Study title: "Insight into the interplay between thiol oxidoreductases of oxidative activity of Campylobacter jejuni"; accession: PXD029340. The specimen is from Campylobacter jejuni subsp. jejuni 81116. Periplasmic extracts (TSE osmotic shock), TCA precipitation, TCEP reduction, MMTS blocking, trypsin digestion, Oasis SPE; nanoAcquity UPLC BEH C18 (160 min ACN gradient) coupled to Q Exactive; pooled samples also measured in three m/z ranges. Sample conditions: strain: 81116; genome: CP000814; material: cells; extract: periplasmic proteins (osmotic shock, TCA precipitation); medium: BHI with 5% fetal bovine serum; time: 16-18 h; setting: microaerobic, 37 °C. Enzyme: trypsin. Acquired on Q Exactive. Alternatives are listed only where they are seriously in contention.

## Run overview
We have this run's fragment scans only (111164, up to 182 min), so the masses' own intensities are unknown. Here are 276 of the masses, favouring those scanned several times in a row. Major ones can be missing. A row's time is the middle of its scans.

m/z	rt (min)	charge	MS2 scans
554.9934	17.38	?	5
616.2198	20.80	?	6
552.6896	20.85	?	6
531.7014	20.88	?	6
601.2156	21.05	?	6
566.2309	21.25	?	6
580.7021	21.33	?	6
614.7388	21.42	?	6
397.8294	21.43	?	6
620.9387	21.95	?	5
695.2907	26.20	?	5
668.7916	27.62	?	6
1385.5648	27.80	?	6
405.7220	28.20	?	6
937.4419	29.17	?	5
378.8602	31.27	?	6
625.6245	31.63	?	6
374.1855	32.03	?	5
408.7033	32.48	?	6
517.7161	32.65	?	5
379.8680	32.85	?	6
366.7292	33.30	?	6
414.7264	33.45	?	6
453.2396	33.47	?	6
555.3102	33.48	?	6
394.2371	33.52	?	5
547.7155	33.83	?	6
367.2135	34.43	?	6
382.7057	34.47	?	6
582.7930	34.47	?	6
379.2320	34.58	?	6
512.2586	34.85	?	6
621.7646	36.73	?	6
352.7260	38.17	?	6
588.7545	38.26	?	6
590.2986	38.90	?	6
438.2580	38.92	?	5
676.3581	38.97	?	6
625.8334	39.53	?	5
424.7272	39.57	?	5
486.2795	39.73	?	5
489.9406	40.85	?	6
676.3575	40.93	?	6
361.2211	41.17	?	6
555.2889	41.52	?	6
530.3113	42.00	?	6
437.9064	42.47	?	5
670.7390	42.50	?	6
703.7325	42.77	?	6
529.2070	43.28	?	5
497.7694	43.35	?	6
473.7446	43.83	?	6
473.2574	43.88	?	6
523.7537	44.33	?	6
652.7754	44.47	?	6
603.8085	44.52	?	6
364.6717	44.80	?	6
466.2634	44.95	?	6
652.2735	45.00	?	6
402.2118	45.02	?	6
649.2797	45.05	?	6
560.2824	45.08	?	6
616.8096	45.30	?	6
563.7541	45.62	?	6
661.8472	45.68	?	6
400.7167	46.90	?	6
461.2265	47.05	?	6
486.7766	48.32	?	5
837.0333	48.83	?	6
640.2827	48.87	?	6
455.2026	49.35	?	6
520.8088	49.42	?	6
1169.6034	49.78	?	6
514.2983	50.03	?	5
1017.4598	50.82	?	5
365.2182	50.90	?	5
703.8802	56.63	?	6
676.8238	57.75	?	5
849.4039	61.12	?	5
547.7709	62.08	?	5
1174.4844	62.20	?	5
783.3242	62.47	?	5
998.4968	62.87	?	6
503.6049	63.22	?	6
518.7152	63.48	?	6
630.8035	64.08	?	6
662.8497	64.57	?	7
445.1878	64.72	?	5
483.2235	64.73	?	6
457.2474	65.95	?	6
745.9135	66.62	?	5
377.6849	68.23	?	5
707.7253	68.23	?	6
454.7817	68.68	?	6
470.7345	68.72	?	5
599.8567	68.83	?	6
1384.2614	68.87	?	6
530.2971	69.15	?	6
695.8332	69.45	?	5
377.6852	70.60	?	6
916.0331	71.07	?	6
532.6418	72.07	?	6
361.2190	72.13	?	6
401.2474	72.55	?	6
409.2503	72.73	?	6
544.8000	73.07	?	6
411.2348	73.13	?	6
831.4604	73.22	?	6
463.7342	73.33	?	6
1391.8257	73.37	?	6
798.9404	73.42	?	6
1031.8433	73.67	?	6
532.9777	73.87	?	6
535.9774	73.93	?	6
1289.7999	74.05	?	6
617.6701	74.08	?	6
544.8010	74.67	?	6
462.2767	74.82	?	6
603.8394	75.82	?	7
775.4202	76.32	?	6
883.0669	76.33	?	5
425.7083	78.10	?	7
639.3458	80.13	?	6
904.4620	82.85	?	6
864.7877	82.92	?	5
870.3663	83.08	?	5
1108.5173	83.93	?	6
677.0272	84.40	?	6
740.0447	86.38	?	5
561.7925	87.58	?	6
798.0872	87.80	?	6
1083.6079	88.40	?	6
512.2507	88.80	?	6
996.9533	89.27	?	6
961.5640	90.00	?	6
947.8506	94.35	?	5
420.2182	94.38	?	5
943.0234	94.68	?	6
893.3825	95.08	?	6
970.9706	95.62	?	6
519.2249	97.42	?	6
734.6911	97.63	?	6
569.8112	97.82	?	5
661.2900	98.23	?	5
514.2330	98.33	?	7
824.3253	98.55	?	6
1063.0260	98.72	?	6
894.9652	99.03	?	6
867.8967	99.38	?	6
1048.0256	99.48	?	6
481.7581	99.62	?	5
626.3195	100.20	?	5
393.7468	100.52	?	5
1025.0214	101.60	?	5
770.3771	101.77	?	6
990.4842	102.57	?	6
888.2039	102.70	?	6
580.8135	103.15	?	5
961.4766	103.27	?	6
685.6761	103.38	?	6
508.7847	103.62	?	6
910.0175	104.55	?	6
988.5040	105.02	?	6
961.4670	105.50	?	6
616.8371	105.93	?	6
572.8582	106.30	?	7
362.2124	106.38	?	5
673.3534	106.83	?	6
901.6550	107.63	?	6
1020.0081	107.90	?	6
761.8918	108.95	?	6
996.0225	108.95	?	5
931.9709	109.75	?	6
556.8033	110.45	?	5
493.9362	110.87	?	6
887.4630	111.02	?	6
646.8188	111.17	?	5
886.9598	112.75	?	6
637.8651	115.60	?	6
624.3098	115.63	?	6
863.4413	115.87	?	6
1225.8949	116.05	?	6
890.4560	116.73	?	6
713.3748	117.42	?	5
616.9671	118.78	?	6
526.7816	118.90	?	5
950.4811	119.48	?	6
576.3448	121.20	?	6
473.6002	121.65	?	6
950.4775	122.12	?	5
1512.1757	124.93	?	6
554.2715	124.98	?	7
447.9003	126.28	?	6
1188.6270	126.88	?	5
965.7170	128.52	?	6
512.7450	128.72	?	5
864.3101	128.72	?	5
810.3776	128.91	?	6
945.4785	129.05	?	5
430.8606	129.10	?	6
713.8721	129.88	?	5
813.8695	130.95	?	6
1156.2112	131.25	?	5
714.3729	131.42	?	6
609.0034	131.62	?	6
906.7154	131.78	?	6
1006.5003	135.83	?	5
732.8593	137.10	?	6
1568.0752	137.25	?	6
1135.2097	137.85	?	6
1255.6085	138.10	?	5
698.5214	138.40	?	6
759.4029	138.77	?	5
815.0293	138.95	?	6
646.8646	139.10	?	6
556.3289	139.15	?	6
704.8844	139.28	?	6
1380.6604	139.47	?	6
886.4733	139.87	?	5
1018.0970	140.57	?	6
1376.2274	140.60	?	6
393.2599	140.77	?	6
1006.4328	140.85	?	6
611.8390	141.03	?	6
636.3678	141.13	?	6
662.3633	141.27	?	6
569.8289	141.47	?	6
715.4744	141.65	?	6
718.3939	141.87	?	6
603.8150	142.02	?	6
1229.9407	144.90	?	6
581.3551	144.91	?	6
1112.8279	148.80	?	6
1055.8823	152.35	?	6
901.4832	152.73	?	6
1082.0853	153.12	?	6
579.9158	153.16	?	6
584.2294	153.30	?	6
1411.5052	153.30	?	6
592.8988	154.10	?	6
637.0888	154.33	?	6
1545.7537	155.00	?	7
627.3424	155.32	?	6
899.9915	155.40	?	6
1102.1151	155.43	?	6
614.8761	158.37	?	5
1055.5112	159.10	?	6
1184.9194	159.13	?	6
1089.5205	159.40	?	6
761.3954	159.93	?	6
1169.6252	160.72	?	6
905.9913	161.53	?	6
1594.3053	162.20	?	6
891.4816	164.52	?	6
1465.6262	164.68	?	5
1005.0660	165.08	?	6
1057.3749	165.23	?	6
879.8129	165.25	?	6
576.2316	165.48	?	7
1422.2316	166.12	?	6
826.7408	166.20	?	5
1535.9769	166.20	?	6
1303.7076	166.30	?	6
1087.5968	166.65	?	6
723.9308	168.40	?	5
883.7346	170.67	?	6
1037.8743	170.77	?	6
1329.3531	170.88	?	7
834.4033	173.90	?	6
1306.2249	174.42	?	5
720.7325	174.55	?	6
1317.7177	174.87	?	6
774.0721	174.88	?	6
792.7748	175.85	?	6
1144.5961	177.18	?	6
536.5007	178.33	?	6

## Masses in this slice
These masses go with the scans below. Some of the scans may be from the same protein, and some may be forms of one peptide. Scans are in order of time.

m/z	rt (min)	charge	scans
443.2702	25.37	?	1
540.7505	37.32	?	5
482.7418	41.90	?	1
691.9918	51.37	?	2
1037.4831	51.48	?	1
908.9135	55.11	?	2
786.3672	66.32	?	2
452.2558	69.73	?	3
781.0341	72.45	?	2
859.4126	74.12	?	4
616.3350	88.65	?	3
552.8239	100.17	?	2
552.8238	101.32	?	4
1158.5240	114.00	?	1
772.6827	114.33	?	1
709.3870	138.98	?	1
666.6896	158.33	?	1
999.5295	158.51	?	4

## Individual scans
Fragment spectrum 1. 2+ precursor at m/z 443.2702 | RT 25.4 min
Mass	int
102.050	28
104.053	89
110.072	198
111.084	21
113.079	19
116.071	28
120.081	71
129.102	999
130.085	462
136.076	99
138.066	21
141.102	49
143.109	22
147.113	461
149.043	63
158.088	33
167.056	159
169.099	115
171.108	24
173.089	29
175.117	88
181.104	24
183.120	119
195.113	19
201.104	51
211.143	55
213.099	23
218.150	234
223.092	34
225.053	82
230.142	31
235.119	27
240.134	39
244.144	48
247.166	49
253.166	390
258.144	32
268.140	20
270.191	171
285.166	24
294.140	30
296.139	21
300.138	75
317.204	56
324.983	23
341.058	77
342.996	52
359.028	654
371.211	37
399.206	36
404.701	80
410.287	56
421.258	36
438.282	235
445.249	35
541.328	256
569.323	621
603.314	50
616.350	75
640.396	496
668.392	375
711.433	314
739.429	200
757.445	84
Best match: IRPAMVAK
Match confidence: fairly high
Source protein: succinate dehydrogenase (BG735_04135, A0A5T0PZ80)
Peak identities: 147.11 = y1 +K | 218.15 = y2 +A | 616.35 = y6 | 270.19 = b2 +IR | 438.28 = b4 +PA | 569.32 = b5 +M | 285.17 = b5²⁺ | 668.39 = b6 +V | 739.43 = b7 +A | 129.10 = y1-H2O | 130.09 = y1-NH3 | 253.17 = b2-NH3 | 421.26 = b4-NH3 | 410.29 = a4 | 541.33 = a5 | 640.40 = a6 | 711.43 = a7 | 300.14 = int(PAM) | 399.21 = int(PAMV) | 104.05 = imm. M

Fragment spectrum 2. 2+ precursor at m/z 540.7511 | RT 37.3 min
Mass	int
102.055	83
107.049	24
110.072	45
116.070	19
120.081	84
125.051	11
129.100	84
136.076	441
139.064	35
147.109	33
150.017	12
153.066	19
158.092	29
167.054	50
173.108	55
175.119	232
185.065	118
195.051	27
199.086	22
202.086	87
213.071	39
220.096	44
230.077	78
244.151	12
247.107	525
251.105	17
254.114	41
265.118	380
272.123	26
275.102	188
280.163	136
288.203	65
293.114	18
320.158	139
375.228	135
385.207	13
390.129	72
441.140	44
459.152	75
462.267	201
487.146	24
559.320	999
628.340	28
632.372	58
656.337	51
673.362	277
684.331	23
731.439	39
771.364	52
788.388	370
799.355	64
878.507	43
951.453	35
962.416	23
Best match: EYDNPSSIR
Match confidence: high
Source protein: succinate dehydrogenase (BG735_04135, A0A5T0PZ80)
Peak identities: 175.12 = y1 +R | 288.20 = y2 +I | 462.27 = y4 +SS | 559.32 = y5 +P | 280.16 = y5²⁺ | 673.36 = y6 +N | 788.39 = y7 +D | 951.45 = y8 +Y | 293.11 = b2 +EY | 158.09 = y1-NH3 | 656.34 = y6-NH3 | 771.36 = y7-NH3 | 275.10 = b2-H2O | 390.13 = b3-H2O | 102.06 = a1 | 265.12 = a2 | 230.08 = int(DN) | 254.11 = int(PSS-H2O) | 272.12 = int(PSS) | 385.21 = int(PSSI) | 136.08 = imm. Y

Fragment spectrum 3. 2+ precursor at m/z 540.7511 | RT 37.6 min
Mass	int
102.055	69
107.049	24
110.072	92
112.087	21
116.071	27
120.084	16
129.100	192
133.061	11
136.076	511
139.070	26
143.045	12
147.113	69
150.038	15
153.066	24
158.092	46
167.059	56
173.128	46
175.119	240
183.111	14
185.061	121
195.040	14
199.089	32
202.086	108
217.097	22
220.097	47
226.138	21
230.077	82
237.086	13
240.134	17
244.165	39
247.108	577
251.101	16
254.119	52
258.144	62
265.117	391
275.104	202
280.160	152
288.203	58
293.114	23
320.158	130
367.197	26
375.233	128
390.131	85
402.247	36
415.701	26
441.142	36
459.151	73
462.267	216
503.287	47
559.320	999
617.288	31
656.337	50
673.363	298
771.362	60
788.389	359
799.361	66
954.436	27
The same precursor as scan 2 and at about the same time. Recurring here: that scan's b2, y1, y2, y4, y5, y5²⁺, y6 and y7.
Best match: EYDNPSSIR
Match confidence: high
Source protein: succinate dehydrogenase (BG735_04135, A0A5T0PZ80)
Peak identities: 175.12 = y1 +R | 288.20 = y2 +I | 375.23 = y3 +S | 462.27 = y4 +S | 559.32 = y5 +P | 280.16 = y5²⁺ | 673.36 = y6 +N | 788.39 = y7 +D | 293.11 = b2 +EY | 158.09 = y1-NH3 | 656.34 = y6-NH3 | 771.36 = y7-NH3 | 275.10 = b2-H2O | 390.13 = b3-H2O | 102.06 = a1 | 265.12 = a2 | 230.08 = int(DN) | 112.09 = imm. R-NH3 | 136.08 = imm. Y

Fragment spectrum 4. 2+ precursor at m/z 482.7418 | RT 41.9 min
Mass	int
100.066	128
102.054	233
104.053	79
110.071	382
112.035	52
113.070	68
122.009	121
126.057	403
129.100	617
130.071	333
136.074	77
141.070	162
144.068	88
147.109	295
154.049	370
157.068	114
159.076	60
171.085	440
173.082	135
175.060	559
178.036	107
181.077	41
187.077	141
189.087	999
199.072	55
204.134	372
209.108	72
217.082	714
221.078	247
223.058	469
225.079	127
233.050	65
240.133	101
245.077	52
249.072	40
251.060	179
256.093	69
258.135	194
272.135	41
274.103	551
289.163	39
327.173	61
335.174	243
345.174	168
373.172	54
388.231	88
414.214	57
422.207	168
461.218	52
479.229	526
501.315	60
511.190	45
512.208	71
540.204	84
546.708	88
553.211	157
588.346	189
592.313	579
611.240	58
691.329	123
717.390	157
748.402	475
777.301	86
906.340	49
Best match: SEGVIGSMGK
Match confidence: high
Source protein: succinate dehydrogenase (BG735_04135, A0A5T0PZ80)
Peak identities: 204.13 = y2 +GK | 335.17 = y3 +M | 422.21 = y4 +S | 479.23 = y5 +G | 592.31 = y6 +I | 748.40 = y8 +GV | 217.08 = b2 +SE | 274.10 = b3 +G | 373.17 = b4 +V | 461.22 = y5-H2O | 199.07 = b2-H2O | 256.09 = b3-H2O | 189.09 = a2 | 345.17 = a4 | 102.05 = imm. E | 104.05 = imm. M

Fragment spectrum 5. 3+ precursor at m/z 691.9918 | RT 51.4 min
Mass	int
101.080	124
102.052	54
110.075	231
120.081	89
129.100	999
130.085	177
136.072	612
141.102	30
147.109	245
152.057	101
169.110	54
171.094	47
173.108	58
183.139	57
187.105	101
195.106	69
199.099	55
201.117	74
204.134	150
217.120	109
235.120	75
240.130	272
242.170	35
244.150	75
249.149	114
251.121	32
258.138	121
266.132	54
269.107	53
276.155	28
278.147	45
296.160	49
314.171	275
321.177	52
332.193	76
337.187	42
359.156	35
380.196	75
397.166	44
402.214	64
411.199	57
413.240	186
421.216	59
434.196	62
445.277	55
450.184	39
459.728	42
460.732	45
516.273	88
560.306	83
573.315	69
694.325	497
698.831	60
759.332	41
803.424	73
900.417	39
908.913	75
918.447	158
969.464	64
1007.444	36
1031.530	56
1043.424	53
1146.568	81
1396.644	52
Best match: EKYEQSYDIDDKDIQGK
Match confidence: high
Source protein: succinate dehydrogenase (BG735_04135, A0A5T0PZ80)
Peak identities: 204.13 = y2 +GK | 332.19 = y3 +Q | 445.28 = y4 +I | 560.31 = y5 +D | 803.42 = y7 +DK | 402.21 = y7²⁺ | 918.45 = y8 +D | 459.73 = y8²⁺ | 1031.53 = y9 +I | 516.27 = y9²⁺ | 1146.57 = y10 +D | 1396.64 = y12 +SY | 698.83 = y12²⁺ | 908.91 = y15²⁺ +YEQ | 421.22 = b3 +EKY | 1043.42 = b8 | 129.10 = y1-H2O | 130.09 = y1-NH3 | 187.11 = y2-NH3 | 900.42 = y15-NH3²⁺ | 240.13 = b2-H2O | 359.16 = int(DDK)

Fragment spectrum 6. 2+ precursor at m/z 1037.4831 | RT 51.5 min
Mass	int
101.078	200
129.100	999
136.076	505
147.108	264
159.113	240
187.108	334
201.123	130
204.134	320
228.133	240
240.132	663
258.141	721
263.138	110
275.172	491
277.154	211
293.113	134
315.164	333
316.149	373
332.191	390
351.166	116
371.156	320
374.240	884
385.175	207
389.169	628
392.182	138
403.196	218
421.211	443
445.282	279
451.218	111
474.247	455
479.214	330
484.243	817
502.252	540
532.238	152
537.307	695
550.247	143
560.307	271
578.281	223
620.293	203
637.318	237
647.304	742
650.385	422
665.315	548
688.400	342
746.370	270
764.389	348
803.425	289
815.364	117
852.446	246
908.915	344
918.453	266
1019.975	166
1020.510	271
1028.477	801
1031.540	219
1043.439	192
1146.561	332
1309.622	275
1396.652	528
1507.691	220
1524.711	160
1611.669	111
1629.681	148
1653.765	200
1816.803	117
Same neutral mass as scan 5, in a different charge state and at about the same time. Recurring here: scan 5's y4, y5, y7, y8, y9, y10, y12 and y15²⁺.
Best match: EKYEQSYDIDDKDIQGK
Match confidence: high
Source protein: succinate dehydrogenase (BG735_04135, A0A5T0PZ80)
Peak identities: 204.13 = y2 +GK | 332.19 = y3 +Q | 445.28 = y4 +I | 560.31 = y5 +D | 688.40 = y6 +K | 803.43 = y7 +D | 918.45 = y8 +D | 1031.54 = y9 +I | 1146.56 = y10 +D | 1309.62 = y11 +Y | 1396.65 = y12 +S | 1524.71 = y13 +Q | 1653.77 = y14 +E | 1816.80 = y15 +Y | 908.92 = y15²⁺ | 258.14 = b2 +EK | 421.21 = b3 +Y | 550.25 = b4 +E | 1043.44 = b8 | 1629.68 = b13 | 815.36 = b13²⁺ | 187.11 = y2-NH3 | 315.16 = y3-NH3 | 451.22 = y8-NH3²⁺ | 1507.69 = y13-NH3 | 240.13 = b2-H2O | 403.20 = b3-H2O | 532.24 = b4-H2O | 1611.67 = b13-H2O | 1028.48 = p-H2O²⁺ | 293.11 = int(YE) | 392.18 = int(YDI) | 479.21 = int(SYDI) | 136.08 = imm. Y

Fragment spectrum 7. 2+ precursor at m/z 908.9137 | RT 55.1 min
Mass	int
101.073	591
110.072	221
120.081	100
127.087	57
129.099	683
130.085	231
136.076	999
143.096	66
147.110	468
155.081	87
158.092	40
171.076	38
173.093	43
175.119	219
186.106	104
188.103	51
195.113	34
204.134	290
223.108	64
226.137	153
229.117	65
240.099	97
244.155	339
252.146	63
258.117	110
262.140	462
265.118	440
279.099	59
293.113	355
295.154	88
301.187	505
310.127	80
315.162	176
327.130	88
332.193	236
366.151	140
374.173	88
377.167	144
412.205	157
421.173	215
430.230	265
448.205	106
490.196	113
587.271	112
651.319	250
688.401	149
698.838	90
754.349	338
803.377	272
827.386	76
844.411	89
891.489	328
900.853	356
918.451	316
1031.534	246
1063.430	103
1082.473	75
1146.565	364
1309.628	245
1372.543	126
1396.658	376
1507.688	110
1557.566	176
Compared with scan 6, the neutral mass is about 257.14 Da lighter. Shared peaks include scan 6's y2, y3, y6, y8, y9, y10, y11 and y12. Moved by the same mass: that scan's b4 to 293.11 (b2 here), b13 to 1372.54 (b11 here).
Best match: YEQSYDIDDKDIQGK
Match confidence: high
Source protein: succinate dehydrogenase (BG735_04135, A0A5T0PZ80)
Peak identities: 147.11 = y1 +K | 204.13 = y2 +G | 332.19 = y3 +Q | 688.40 = y6 +KDI | 918.45 = y8 +DD | 1031.53 = y9 +I | 1146.57 = y10 +D | 1309.63 = y11 +Y | 1396.66 = y12 +S | 698.84 = y12²⁺ | 827.39 = y14²⁺ +EQ | 293.11 = b2 +YE | 421.17 = b3 +Q | 1372.54 = b11 | 130.09 = y1-NH3 | 315.16 = y3-NH3 | 1507.69 = y13-NH3 | 754.35 = y13-NH3²⁺ | 490.20 = b4-H2O | 265.12 = a2 | 229.12 = int(DI) | 279.10 = int(YD) | 136.08 = imm. Y

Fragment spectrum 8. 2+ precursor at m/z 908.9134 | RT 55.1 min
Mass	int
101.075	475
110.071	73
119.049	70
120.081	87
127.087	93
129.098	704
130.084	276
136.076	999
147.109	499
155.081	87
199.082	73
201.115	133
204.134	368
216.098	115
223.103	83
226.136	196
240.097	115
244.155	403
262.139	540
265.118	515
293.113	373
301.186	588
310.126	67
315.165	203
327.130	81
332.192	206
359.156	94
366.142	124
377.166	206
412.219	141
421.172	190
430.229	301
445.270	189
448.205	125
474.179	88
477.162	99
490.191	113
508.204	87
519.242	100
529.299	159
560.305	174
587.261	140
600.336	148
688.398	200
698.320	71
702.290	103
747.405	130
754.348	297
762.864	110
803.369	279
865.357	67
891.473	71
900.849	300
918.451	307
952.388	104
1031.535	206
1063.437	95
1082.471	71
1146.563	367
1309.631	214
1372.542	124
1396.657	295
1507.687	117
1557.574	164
Same precursor as scan 7 and at about the same time. Recurring here: that scan's y2, y3, y6, y8, y9, y10, y11 and y12.
Best match: YEQSYDIDDKDIQGK
Match confidence: high
Source protein: succinate dehydrogenase (BG735_04135, A0A5T0PZ80)
Peak identities: 204.13 = y2 +GK | 332.19 = y3 +Q | 560.31 = y5 +DI | 688.40 = y6 +K | 918.45 = y8 +DD | 1031.54 = y9 +I | 1146.56 = y10 +D | 1309.63 = y11 +Y | 1396.66 = y12 +S | 762.86 = y13²⁺ +Q | 293.11 = b2 +YE | 421.17 = b3 +Q | 508.20 = b4 +S | 1372.54 = b11 | 130.08 = y1-NH3 | 315.17 = y3-NH3 | 1507.69 = y13-NH3 | 754.35 = y13-NH3²⁺ | 490.19 = b4-H2O | 265.12 = a2 | 216.10 = int(QS) | 359.16 = int(DDK) | 474.18 = int(DDKD) | 136.08 = imm. Y

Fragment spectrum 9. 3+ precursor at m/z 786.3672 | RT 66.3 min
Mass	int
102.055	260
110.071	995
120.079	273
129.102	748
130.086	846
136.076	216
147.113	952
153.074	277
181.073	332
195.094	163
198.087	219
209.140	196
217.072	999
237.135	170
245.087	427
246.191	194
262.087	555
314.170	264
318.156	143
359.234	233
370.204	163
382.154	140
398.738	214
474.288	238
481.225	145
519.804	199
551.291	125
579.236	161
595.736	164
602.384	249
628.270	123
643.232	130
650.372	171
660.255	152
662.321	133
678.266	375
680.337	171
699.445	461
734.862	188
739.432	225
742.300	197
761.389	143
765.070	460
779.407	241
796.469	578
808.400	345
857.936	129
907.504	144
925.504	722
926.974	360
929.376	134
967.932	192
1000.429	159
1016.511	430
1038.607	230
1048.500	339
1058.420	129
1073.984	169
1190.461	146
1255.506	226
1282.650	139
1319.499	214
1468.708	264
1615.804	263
Best match: M(+15.99)NPM(+15.99)HVFGEDEIEGHKDLVK
Match confidence: high
Source protein: succinate dehydrogenase (BG735_04135, A0A5T0PZ80)
Peak identities: 147.11 = y1 +K | 474.29 = y4 +DLV | 602.38 = y5 +K | 739.43 = y6 +H | 796.47 = y7 +G | 398.74 = y7²⁺ | 925.50 = y8 +E | 1038.61 = y9 +I | 519.80 = y9²⁺ | 1282.65 = y11 +DE | 1468.71 = y13 +GE | 734.86 = y13²⁺ | 1615.80 = y14 +F | 808.40 = y14²⁺ | 857.94 = y15²⁺ +V | 1048.50 = y18²⁺ +PM(+15.99)H | 262.09 = b2 +M(+15.99)N | 643.23 = b5 +PM(+15.99)H | 742.30 = b6 +V | 1190.46 = b10 | 595.74 = b10²⁺ | 1319.50 = b11 +E | 660.26 = b11²⁺ | 129.10 = y1-H2O | 130.09 = y1-NH3 | 907.50 = y8-H2O | 1016.51 = y18-CH4SO²⁺ | 198.09 = b2-CH4SO | 579.24 = b5-CH4SO | 929.38 = b8-NH3 | 1058.42 = b9-NH3 | 1255.51 = b11-CH4SO | 209.14 = int(HV-CO) | 237.14 = int(HV) | 382.15 = int(PM(+15.99)H) | 481.23 = int(PM(+15.99)HV) | 102.06 = imm. E | 110.07 = imm. H | 120.08 = imm. F

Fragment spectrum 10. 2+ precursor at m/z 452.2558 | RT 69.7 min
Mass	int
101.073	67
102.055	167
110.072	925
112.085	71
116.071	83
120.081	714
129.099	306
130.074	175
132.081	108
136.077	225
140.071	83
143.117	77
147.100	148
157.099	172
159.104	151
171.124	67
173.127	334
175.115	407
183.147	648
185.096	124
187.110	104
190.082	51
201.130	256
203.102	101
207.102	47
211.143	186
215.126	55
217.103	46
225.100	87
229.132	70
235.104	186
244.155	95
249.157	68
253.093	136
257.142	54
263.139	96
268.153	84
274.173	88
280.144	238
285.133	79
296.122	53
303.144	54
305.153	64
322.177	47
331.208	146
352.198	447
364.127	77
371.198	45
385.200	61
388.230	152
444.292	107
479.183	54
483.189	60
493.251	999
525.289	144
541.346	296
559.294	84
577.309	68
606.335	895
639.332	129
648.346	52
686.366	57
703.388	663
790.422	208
Best match: ISPLGNFR
Match confidence: medium
Source protein: succinate dehydrogenase (BG735_04135, A0A5T0PZ80), if the peptide is right
Peak identities: 493.25 = y4 | 606.34 = y5 +L | 703.39 = y6 +P | 352.20 = y6²⁺ | 790.42 = y7 +S | 686.37 = y6-NH3 | 173.13 = a2 | 120.08 = imm. F

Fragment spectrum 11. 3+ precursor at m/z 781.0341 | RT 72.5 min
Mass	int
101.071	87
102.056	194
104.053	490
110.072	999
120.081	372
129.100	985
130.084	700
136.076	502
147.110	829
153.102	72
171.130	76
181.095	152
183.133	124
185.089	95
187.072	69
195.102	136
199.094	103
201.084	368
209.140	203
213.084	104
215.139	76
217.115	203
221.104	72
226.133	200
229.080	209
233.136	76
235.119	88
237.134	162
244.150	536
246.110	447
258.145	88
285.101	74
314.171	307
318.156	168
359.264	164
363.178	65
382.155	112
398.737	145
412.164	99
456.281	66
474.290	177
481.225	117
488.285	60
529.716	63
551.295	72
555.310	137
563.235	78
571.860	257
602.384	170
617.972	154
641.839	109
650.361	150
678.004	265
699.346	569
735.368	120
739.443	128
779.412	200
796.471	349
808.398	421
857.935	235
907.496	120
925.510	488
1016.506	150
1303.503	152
Relative to scan 9, this peptide measures about 16.00 Da lighter. The peaks in common include that scan's y4, y5, y6, y7, y7²⁺, y8, y14²⁺ and y15²⁺. Moved by the same mass: that scan's b11 to 1303.50.
Best match: MNPM(+15.99)HVFGEDEIEGHKDLVK
Match confidence: medium
Next best: M(+15.99)NPMHVFGEDEIEGHKDLVK [very low]
Same sequence; the site is what is uncertain.
Source protein: succinate dehydrogenase (BG735_04135, A0A5T0PZ80)
Peak identities for the leading candidate: 147.11 = y1 +K | 359.26 = y3 +LV | 474.29 = y4 +D | 602.38 = y5 +K | 739.44 = y6 +H | 796.47 = y7 +G | 398.74 = y7²⁺ | 925.51 = y8 +E | 641.84 = y11²⁺ +DEI | 808.40 = y14²⁺ +FGE | 857.94 = y15²⁺ +V | 1303.50 = b11 | 456.28 = y4-H2O | 907.50 = y8-H2O | 563.24 = b5-CH4SO | 382.16 = int(PM(+15.99)H) | 481.23 = int(PM(+15.99)HV) | 102.06 = imm. E | 104.05 = imm. M | 110.07 = imm. H | 120.08 = imm. F

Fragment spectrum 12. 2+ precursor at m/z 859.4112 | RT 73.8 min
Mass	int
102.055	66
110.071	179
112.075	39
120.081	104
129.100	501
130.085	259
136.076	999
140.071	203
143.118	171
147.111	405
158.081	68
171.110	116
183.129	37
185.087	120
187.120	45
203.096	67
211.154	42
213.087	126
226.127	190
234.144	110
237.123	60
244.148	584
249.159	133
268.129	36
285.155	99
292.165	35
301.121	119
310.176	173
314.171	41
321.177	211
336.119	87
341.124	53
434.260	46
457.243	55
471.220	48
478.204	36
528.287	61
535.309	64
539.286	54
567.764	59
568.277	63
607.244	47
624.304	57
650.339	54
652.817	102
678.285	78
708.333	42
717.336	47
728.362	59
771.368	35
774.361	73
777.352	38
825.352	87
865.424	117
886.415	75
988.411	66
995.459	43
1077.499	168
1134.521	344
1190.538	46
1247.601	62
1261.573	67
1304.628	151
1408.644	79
Best match: GLNEGLGPDHAEAFYK
Match confidence: high
Source protein: succinate dehydrogenase (BG735_04135, A0A5T0PZ80)
Peak identities: 147.11 = y1 +K | 310.18 = y2 +Y | 457.24 = y3 +F | 528.29 = y4 +A | 728.36 = y6 +AE | 865.42 = y7 +H | 1077.50 = y9 +PD | 1134.52 = y10 +G | 567.76 = y10²⁺ | 1247.60 = y11 +L | 624.30 = y11²⁺ | 1304.63 = y12 +G | 652.82 = y12²⁺ | 717.34 = y13²⁺ +E | 774.36 = y14²⁺ +N | 171.11 = b2 +GL | 285.16 = b3 +N | 471.22 = b5 +EG | 1190.54 = b12 | 1261.57 = b13 +A | 1408.64 = b14 +F | 129.10 = y1-H2O | 130.09 = y1-NH3 | 292.17 = y2-H2O | 708.33 = y13-H2O²⁺ | 268.13 = b3-NH3 | 777.35 = b15-H2O²⁺ | 143.12 = a2 | 213.09 = int(PD) | 102.06 = imm. E | 110.07 = imm. H | 120.08 = imm. F | 136.08 = imm. Y

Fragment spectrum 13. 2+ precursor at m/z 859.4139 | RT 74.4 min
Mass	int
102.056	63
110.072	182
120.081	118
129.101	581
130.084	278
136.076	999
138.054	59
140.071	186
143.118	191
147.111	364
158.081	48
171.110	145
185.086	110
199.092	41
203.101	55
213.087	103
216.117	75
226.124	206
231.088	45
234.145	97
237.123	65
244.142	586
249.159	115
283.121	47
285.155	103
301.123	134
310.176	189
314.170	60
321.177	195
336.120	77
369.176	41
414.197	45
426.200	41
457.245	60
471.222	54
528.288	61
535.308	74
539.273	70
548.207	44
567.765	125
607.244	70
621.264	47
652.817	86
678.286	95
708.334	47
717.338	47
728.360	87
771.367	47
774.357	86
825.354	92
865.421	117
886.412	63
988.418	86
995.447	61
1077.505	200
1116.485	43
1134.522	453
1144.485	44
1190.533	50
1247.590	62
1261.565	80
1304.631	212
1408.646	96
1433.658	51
Same precursor as scan 12. Recurring here: that scan's y9, y10, y10²⁺, y11, y12, y12²⁺, y13²⁺ and y14²⁺.
Best match: GLNEGLGPDHAEAFYK
Match confidence: high
Source protein: succinate dehydrogenase (BG735_04135, A0A5T0PZ80)
Peak identities: 147.11 = y1 +K | 310.18 = y2 +Y | 457.25 = y3 +F | 528.29 = y4 +A | 728.36 = y6 +AE | 865.42 = y7 +H | 1077.51 = y9 +PD | 1134.52 = y10 +G | 567.77 = y10²⁺ | 1247.59 = y11 +L | 1304.63 = y12 +G | 652.82 = y12²⁺ | 1433.66 = y13 +E | 717.34 = y13²⁺ | 774.36 = y14²⁺ +N | 171.11 = b2 +GL | 285.16 = b3 +N | 414.20 = b4 +E | 471.22 = b5 +G | 1190.53 = b12 | 1261.57 = b13 +A | 1408.65 = b14 +F | 129.10 = y1-H2O | 708.33 = y13-H2O²⁺ | 143.12 = a2 | 213.09 = int(PD) | 621.26 = int(PDHAEA) | 102.06 = imm. E | 110.07 = imm. H | 120.08 = imm. F | 136.08 = imm. Y

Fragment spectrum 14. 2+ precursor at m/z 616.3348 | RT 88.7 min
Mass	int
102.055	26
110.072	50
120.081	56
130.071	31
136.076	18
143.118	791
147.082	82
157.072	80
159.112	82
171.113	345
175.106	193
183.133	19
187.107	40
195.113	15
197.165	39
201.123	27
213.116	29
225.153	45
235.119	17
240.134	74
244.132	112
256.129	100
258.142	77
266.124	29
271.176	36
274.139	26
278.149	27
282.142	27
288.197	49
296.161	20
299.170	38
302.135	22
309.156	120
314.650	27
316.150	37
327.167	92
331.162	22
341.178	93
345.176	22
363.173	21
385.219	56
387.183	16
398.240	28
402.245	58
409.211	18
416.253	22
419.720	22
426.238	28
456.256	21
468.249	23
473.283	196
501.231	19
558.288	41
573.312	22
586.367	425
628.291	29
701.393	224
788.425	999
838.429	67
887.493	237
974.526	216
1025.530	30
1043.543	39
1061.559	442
Best match: GISSVSDIANLR
Match confidence: high
Source protein: succinate dehydrogenase (BG735_04135, A0A5T0PZ80)
Peak identities: 402.25 = y3 +NLR | 473.28 = y4 +A | 586.37 = y5 +I | 701.39 = y6 +D | 788.43 = y7 +S | 887.49 = y8 +V | 974.53 = y9 +S | 1061.56 = y10 +S | 171.11 = b2 +GI | 258.14 = b3 +S | 345.18 = b4 +S | 271.18 = y2-NH3 | 385.22 = y3-NH3 | 456.26 = y4-NH3 | 1043.54 = y10-H2O | 240.13 = b3-H2O | 327.17 = b4-H2O | 426.24 = b5-H2O | 628.29 = b7-H2O | 143.12 = a2 | 159.11 = int(SV-CO) | 187.11 = int(SV) | 201.12 = int(IS) | 256.13 = int(SSV-H2O) | 274.14 = int(SSV) | 299.17 = int(IAN) | 302.14 = int(VSD) | 316.15 = int(SDI)

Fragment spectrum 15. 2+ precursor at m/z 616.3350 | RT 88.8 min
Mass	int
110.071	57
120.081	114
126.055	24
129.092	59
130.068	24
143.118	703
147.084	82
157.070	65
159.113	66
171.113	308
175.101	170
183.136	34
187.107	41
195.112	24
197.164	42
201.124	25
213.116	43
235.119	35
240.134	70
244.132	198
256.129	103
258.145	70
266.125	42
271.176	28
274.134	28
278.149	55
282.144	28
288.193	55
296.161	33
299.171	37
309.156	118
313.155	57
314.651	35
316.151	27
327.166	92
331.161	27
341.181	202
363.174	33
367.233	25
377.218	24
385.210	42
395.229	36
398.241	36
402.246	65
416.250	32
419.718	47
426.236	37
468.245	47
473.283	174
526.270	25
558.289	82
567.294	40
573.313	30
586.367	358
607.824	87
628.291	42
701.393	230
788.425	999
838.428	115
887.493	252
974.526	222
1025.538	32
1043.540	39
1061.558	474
The same precursor as scan 14 and at about the same time. Recurring here: that scan's y3, y4, y5, y6, y7, y8, y9 and y10.
Best match: GISSVSDIANLR
Match confidence: high
Source protein: succinate dehydrogenase (BG735_04135, A0A5T0PZ80)
Peak identities: 402.25 = y3 +NLR | 473.28 = y4 +A | 586.37 = y5 +I | 701.39 = y6 +D | 788.43 = y7 +S | 887.49 = y8 +V | 974.53 = y9 +S | 1061.56 = y10 +S | 171.11 = b2 +GI | 258.15 = b3 +S | 271.18 = y2-NH3 | 1043.54 = y10-H2O | 240.13 = b3-H2O | 327.17 = b4-H2O | 426.24 = b5-H2O | 628.29 = b7-H2O | 143.12 = a2 | 607.82 = p-NH3²⁺ | 159.11 = int(SV-CO) | 187.11 = int(SV) | 201.12 = int(IS) | 299.17 = int(IAN) | 316.15 = int(SDI)

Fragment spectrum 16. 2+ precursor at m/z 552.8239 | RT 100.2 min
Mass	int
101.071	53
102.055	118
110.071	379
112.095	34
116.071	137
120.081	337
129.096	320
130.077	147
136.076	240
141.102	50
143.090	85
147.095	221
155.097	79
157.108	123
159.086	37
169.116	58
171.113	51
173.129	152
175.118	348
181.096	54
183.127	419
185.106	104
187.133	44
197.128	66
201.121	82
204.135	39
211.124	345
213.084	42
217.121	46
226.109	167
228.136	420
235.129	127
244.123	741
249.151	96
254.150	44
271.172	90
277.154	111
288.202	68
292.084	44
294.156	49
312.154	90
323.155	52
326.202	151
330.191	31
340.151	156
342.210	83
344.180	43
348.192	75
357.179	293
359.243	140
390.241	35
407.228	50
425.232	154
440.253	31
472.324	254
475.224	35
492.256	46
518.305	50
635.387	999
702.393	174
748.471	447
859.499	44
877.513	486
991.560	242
Best match: LNEIYLALR
Match confidence: high
Source protein: succinate dehydrogenase (BG735_04135, A0A5T0PZ80)
Peak identities: 175.12 = y1 +R | 288.20 = y2 +L | 359.24 = y3 +A | 472.32 = y4 +L | 635.39 = y5 +Y | 748.47 = y6 +I | 877.51 = y7 +E | 991.56 = y8 +N | 228.14 = b2 +LN | 357.18 = b3 +E | 157.11 = y1-H2O | 271.17 = y2-NH3 | 342.21 = y3-NH3 | 859.50 = y7-H2O | 340.15 = b3-NH3 | 277.15 = int(IY) | 348.19 = int(YLA) | 390.24 = int(IYL) | 102.06 = imm. E | 136.08 = imm. Y

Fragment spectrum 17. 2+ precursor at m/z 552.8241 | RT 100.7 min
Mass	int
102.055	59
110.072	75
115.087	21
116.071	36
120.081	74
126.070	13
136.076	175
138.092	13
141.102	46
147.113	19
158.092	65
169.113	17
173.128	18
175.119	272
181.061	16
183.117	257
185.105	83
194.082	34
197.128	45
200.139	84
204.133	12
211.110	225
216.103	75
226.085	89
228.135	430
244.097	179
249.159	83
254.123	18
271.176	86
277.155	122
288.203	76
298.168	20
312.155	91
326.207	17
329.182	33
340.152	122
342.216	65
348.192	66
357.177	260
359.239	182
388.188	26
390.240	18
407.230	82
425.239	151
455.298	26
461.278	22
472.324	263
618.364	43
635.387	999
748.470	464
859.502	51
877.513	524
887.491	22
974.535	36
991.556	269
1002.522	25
Same precursor as scan 16. The peaks in common include that scan's y1, y2, y3, y4, y5, y6, y7 and y8.
Best match: LNEIYLALR
Match confidence: high
Source protein: succinate dehydrogenase (BG735_04135, A0A5T0PZ80)
Peak identities: 175.12 = y1 +R | 288.20 = y2 +L | 359.24 = y3 +A | 472.32 = y4 +L | 635.39 = y5 +Y | 748.47 = y6 +I | 877.51 = y7 +E | 991.56 = y8 +N | 228.14 = b2 +LN | 357.18 = b3 +E | 158.09 = y1-NH3 | 271.18 = y2-NH3 | 342.22 = y3-NH3 | 455.30 = y4-NH3 | 618.36 = y5-NH3 | 859.50 = y7-H2O | 974.54 = y8-NH3 | 211.11 = b2-NH3 | 340.15 = b3-NH3 | 200.14 = a2 | 329.18 = a3 | 249.16 = int(IY-CO) | 277.16 = int(IY) | 348.19 = int(YLA) | 390.24 = int(IYL) | 461.28 = int(IYLA) | 102.06 = imm. E | 136.08 = imm. Y

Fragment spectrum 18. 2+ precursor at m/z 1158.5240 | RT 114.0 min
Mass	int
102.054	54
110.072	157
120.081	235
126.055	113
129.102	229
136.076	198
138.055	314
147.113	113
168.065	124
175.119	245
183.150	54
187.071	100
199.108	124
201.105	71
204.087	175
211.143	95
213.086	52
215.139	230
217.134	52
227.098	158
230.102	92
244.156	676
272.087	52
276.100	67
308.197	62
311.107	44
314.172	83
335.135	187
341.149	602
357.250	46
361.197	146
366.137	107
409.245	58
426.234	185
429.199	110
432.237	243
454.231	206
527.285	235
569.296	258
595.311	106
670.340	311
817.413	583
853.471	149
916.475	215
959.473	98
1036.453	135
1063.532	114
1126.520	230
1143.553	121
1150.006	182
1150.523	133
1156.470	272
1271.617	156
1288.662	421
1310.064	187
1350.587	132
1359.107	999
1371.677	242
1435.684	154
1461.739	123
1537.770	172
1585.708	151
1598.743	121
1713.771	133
Best match: LEADSSDYM(+15.99)QPFVFTHAWR
Match confidence: high
Source protein: succinate dehydrogenase (BG735_04135, A0A5T0PZ80)
Peak identities: 175.12 = y1 +R | 361.20 = y2 +W | 432.24 = y3 +A | 569.30 = y4 +H | 670.34 = y5 +T | 817.41 = y6 +F | 916.48 = y7 +V | 1063.53 = y8 +F | 1288.66 = y10 +QP | 1435.68 = y11 +M(+15.99) | 1598.74 = y12 +Y | 1713.77 = y13 +D | 314.17 = b3 +LEA | 429.20 = b4 +D | 1143.55 = y9-NH3 | 1271.62 = y10-NH3 | 215.14 = a2 | 1126.52 = p-CH4SO²⁺ | 1150.01 = p-NH3²⁺ | 102.05 = imm. E | 110.07 = imm. H | 120.08 = imm. F | 136.08 = imm. Y

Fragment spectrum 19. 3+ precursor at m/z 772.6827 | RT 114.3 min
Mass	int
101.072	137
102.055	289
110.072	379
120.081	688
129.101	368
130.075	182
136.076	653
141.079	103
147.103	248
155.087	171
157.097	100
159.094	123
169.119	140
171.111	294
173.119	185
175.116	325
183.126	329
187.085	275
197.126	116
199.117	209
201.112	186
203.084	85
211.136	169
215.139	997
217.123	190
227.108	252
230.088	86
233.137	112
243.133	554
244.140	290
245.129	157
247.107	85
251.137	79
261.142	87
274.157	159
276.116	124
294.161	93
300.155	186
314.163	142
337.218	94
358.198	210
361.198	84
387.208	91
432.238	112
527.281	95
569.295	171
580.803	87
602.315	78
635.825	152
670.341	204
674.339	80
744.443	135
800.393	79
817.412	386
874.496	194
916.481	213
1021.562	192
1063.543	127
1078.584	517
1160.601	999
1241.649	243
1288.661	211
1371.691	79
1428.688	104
Same neutral mass as scan 18, in a different charge state and at about the same time. The peaks in common include scan 18's y2, y3, y4, y5, y6, y7, y8 and y10.
Best match: LEADSSDYM(+15.99)QPFVFTHAWR
Match confidence: high
Source protein: succinate dehydrogenase (BG735_04135, A0A5T0PZ80)
Peak identities: 175.12 = y1 +R | 361.20 = y2 +W | 432.24 = y3 +A | 569.30 = y4 +H | 670.34 = y5 +T | 817.41 = y6 +F | 916.48 = y7 +V | 1063.54 = y8 +F | 1160.60 = y9 +P | 580.80 = y9²⁺ | 1288.66 = y10 +Q | 243.13 = b2 +LE | 800.39 = y6-NH3 | 635.83 = y10-H2O²⁺ | 1371.69 = y11-CH4SO | 215.14 = a2 | 245.13 = int(PF) | 101.07 = imm. Q | 102.06 = imm. E | 110.07 = imm. H | 120.08 = imm. F | 136.08 = imm. Y | 159.09 = imm. W

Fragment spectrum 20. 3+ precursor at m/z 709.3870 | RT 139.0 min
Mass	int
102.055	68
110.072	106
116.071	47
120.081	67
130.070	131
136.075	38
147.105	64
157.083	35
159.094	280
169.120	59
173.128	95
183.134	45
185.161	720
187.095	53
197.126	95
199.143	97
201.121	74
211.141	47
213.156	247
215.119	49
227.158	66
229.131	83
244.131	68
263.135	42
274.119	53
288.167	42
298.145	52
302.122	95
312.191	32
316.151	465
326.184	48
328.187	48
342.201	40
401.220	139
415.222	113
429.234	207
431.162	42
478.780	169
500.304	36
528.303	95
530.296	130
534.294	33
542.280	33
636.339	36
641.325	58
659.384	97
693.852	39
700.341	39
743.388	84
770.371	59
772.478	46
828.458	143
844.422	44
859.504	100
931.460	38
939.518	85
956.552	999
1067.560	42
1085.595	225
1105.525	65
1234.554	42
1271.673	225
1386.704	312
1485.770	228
Best match: VISDLIVDWEPSIENLRK
Match confidence: high
Source protein: succinate dehydrogenase (BG735_04135, A0A5T0PZ80)
Peak identities: 659.38 = y5 | 859.50 = y7 +SI | 956.55 = y8 +P | 478.78 = y8²⁺ | 1085.60 = y9 +E | 1271.67 = y10 +W | 636.34 = y10²⁺ | 1386.70 = y11 +D | 693.85 = y11²⁺ | 1485.77 = y12 +V | 743.39 = y12²⁺ | 415.22 = b4 | 528.30 = b5 +L | 939.52 = y8-NH3 | 534.29 = y9-H2O²⁺ | 316.15 = int(ISD) | 328.19 = int(IVD) | 342.20 = int(DLI) | 429.23 = int(ISDL) | 102.06 = imm. E | 159.09 = imm. W

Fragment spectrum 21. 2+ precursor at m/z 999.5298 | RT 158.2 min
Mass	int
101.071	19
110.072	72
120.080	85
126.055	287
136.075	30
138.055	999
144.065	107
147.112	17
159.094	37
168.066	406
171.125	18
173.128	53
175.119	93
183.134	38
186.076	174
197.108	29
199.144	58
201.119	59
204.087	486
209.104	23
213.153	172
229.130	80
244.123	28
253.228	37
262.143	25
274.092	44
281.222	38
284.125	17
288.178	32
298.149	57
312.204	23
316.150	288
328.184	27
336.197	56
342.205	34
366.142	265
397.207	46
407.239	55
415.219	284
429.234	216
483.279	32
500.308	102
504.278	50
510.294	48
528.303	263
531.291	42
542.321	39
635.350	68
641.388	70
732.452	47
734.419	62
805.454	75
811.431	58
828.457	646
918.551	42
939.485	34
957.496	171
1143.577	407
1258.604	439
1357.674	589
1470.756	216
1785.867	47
Against scan 20, this peptide measures about 128.09 Da lighter. The peaks in common include scan 20's b4 and b5. Shifted by that mass: scan 20's y5 to 531.29 (y4 here), y8 to 828.46 (y7 here), y9 to 957.50 (y8 here), y10 to 1143.58 (y9 here), y11 to 1258.60 (y10 here).
Best match: VISDLIVDWEPSIENLR
Match confidence: high
Source protein: succinate dehydrogenase (BG735_04135, A0A5T0PZ80)
Peak identities: 175.12 = y1 +R | 531.29 = y4 +ENL | 828.46 = y7 +PSI | 957.50 = y8 +E | 1143.58 = y9 +W | 1258.60 = y10 +D | 1357.67 = y11 +V | 1470.76 = y12 +I | 415.22 = b4 | 528.30 = b5 +L | 641.39 = b6 +I | 811.43 = y7-NH3 | 939.49 = y8-H2O | 397.21 = b4-H2O | 510.29 = b5-H2O | 500.31 = a5 | 316.15 = int(ISD) | 328.18 = int(IVD) | 342.21 = int(DLI) | 429.23 = int(ISDL)

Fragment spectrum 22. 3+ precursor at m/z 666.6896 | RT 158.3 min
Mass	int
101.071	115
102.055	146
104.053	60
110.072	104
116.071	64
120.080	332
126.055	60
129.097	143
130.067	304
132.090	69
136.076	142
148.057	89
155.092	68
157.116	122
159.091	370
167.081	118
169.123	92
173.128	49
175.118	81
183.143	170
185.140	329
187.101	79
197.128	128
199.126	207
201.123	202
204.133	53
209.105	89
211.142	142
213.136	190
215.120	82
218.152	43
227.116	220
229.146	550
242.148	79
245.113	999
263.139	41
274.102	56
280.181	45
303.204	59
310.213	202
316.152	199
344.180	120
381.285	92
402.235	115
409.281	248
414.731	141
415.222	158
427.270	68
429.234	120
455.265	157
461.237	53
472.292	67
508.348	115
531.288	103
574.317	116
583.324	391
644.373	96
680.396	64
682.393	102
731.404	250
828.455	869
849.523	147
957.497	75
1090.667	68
Same neutral mass as scan 21, in a different charge state and at about the same time. The peaks in common include that scan's b4, y1, y4, y7 and y8.
Best match: VISDLIVDWEPSIENLR
Match confidence: fairly high
Source protein: succinate dehydrogenase (BG735_04135, A0A5T0PZ80)
Peak identities: 175.12 = y1 +R | 531.29 = y4 +ENL | 644.37 = y5 +I | 731.40 = y6 +S | 828.46 = y7 +P | 414.73 = y7²⁺ | 957.50 = y8 +E | 415.22 = b4 | 316.15 = int(ISD) | 429.23 = int(ISDL) | 102.06 = imm. E | 159.09 = imm. W

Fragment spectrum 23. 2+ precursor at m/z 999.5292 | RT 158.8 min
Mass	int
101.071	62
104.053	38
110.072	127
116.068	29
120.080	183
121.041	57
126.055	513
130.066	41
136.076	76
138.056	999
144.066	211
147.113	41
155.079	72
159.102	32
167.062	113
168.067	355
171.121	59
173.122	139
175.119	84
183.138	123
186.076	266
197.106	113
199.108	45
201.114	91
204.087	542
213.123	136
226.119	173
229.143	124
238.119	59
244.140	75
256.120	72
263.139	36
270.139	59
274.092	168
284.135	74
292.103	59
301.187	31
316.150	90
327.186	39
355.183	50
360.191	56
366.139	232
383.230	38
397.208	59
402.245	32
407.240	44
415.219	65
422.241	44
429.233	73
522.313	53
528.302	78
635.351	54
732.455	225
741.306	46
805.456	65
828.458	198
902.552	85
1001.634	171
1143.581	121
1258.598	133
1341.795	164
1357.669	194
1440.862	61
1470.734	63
The same precursor as scan 21. Shared peaks include scan 21's b4, b5, y1, y7, y9, y10, y11 and y12.
Best match: VISDLIVDWEPSIENLR
Match confidence: fairly high
Source protein: succinate dehydrogenase (BG735_04135, A0A5T0PZ80)
Peak identities: 175.12 = y1 +R | 402.25 = y3 +NL | 828.46 = y7 | 1143.58 = y9 +WE | 1258.60 = y10 +D | 1357.67 = y11 +V | 1470.73 = y12 +I | 415.22 = b4 | 528.30 = b5 +L | 397.21 = b4-H2O

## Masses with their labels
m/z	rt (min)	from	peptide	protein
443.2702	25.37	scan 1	IRPAMVAK	succinate dehydrogenase (A0A5T0PZ80)
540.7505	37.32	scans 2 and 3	EYDNPSSIR	succinate dehydrogenase (A0A5T0PZ80)
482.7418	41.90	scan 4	SEGVIGSMGK	succinate dehydrogenase (A0A5T0PZ80)
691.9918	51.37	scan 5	EKYEQSYDIDDKDIQGK	succinate dehydrogenase (A0A5T0PZ80)
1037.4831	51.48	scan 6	EKYEQSYDIDDKDIQGK	succinate dehydrogenase (A0A5T0PZ80)
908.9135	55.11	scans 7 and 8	YEQSYDIDDKDIQGK	succinate dehydrogenase (A0A5T0PZ80)
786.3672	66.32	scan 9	M(+15.99)NPM(+15.99)HVFGEDEIEGHKDLVK	succinate dehydrogenase (A0A5T0PZ80)
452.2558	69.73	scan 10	ISPLGNFR (uncertain)	succinate dehydrogenase (A0A5T0PZ80), if the peptide is right
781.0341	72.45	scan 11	MNPM(+15.99)HVFGEDEIEGHKDLVK (site uncertain)	succinate dehydrogenase (A0A5T0PZ80)
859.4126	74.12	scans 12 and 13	GLNEGLGPDHAEAFYK	succinate dehydrogenase (A0A5T0PZ80)
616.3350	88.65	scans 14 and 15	GISSVSDIANLR	succinate dehydrogenase (A0A5T0PZ80)
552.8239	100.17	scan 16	LNEIYLALR	succinate dehydrogenase (A0A5T0PZ80)
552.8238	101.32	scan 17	LNEIYLALR	succinate dehydrogenase (A0A5T0PZ80)
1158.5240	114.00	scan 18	LEADSSDYM(+15.99)QPFVFTHAWR	succinate dehydrogenase (A0A5T0PZ80)
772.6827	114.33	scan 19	LEADSSDYM(+15.99)QPFVFTHAWR	succinate dehydrogenase (A0A5T0PZ80)
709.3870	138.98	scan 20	VISDLIVDWEPSIENLRK	succinate dehydrogenase (A0A5T0PZ80)
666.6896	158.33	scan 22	VISDLIVDWEPSIENLR	succinate dehydrogenase (A0A5T0PZ80)
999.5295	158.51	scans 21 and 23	VISDLIVDWEPSIENLR	succinate dehydrogenase (A0A5T0PZ80)

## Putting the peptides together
- Scans 1, 2, 3, 4, 5, 6, 7, 8, 9, 11, 12, 13, 14, 15, 16, 17, 18, 19, 20, 21, 22 and 23: 12 peptides of succinate dehydrogenase (BG735_04135, A0A5T0PZ80). These scans cover residues 12-28, 81-89, 98-123, 161-179, 217-228, 235-250, 259-277 and 290-309 of its 321 residues. Scan 10 may belong here too.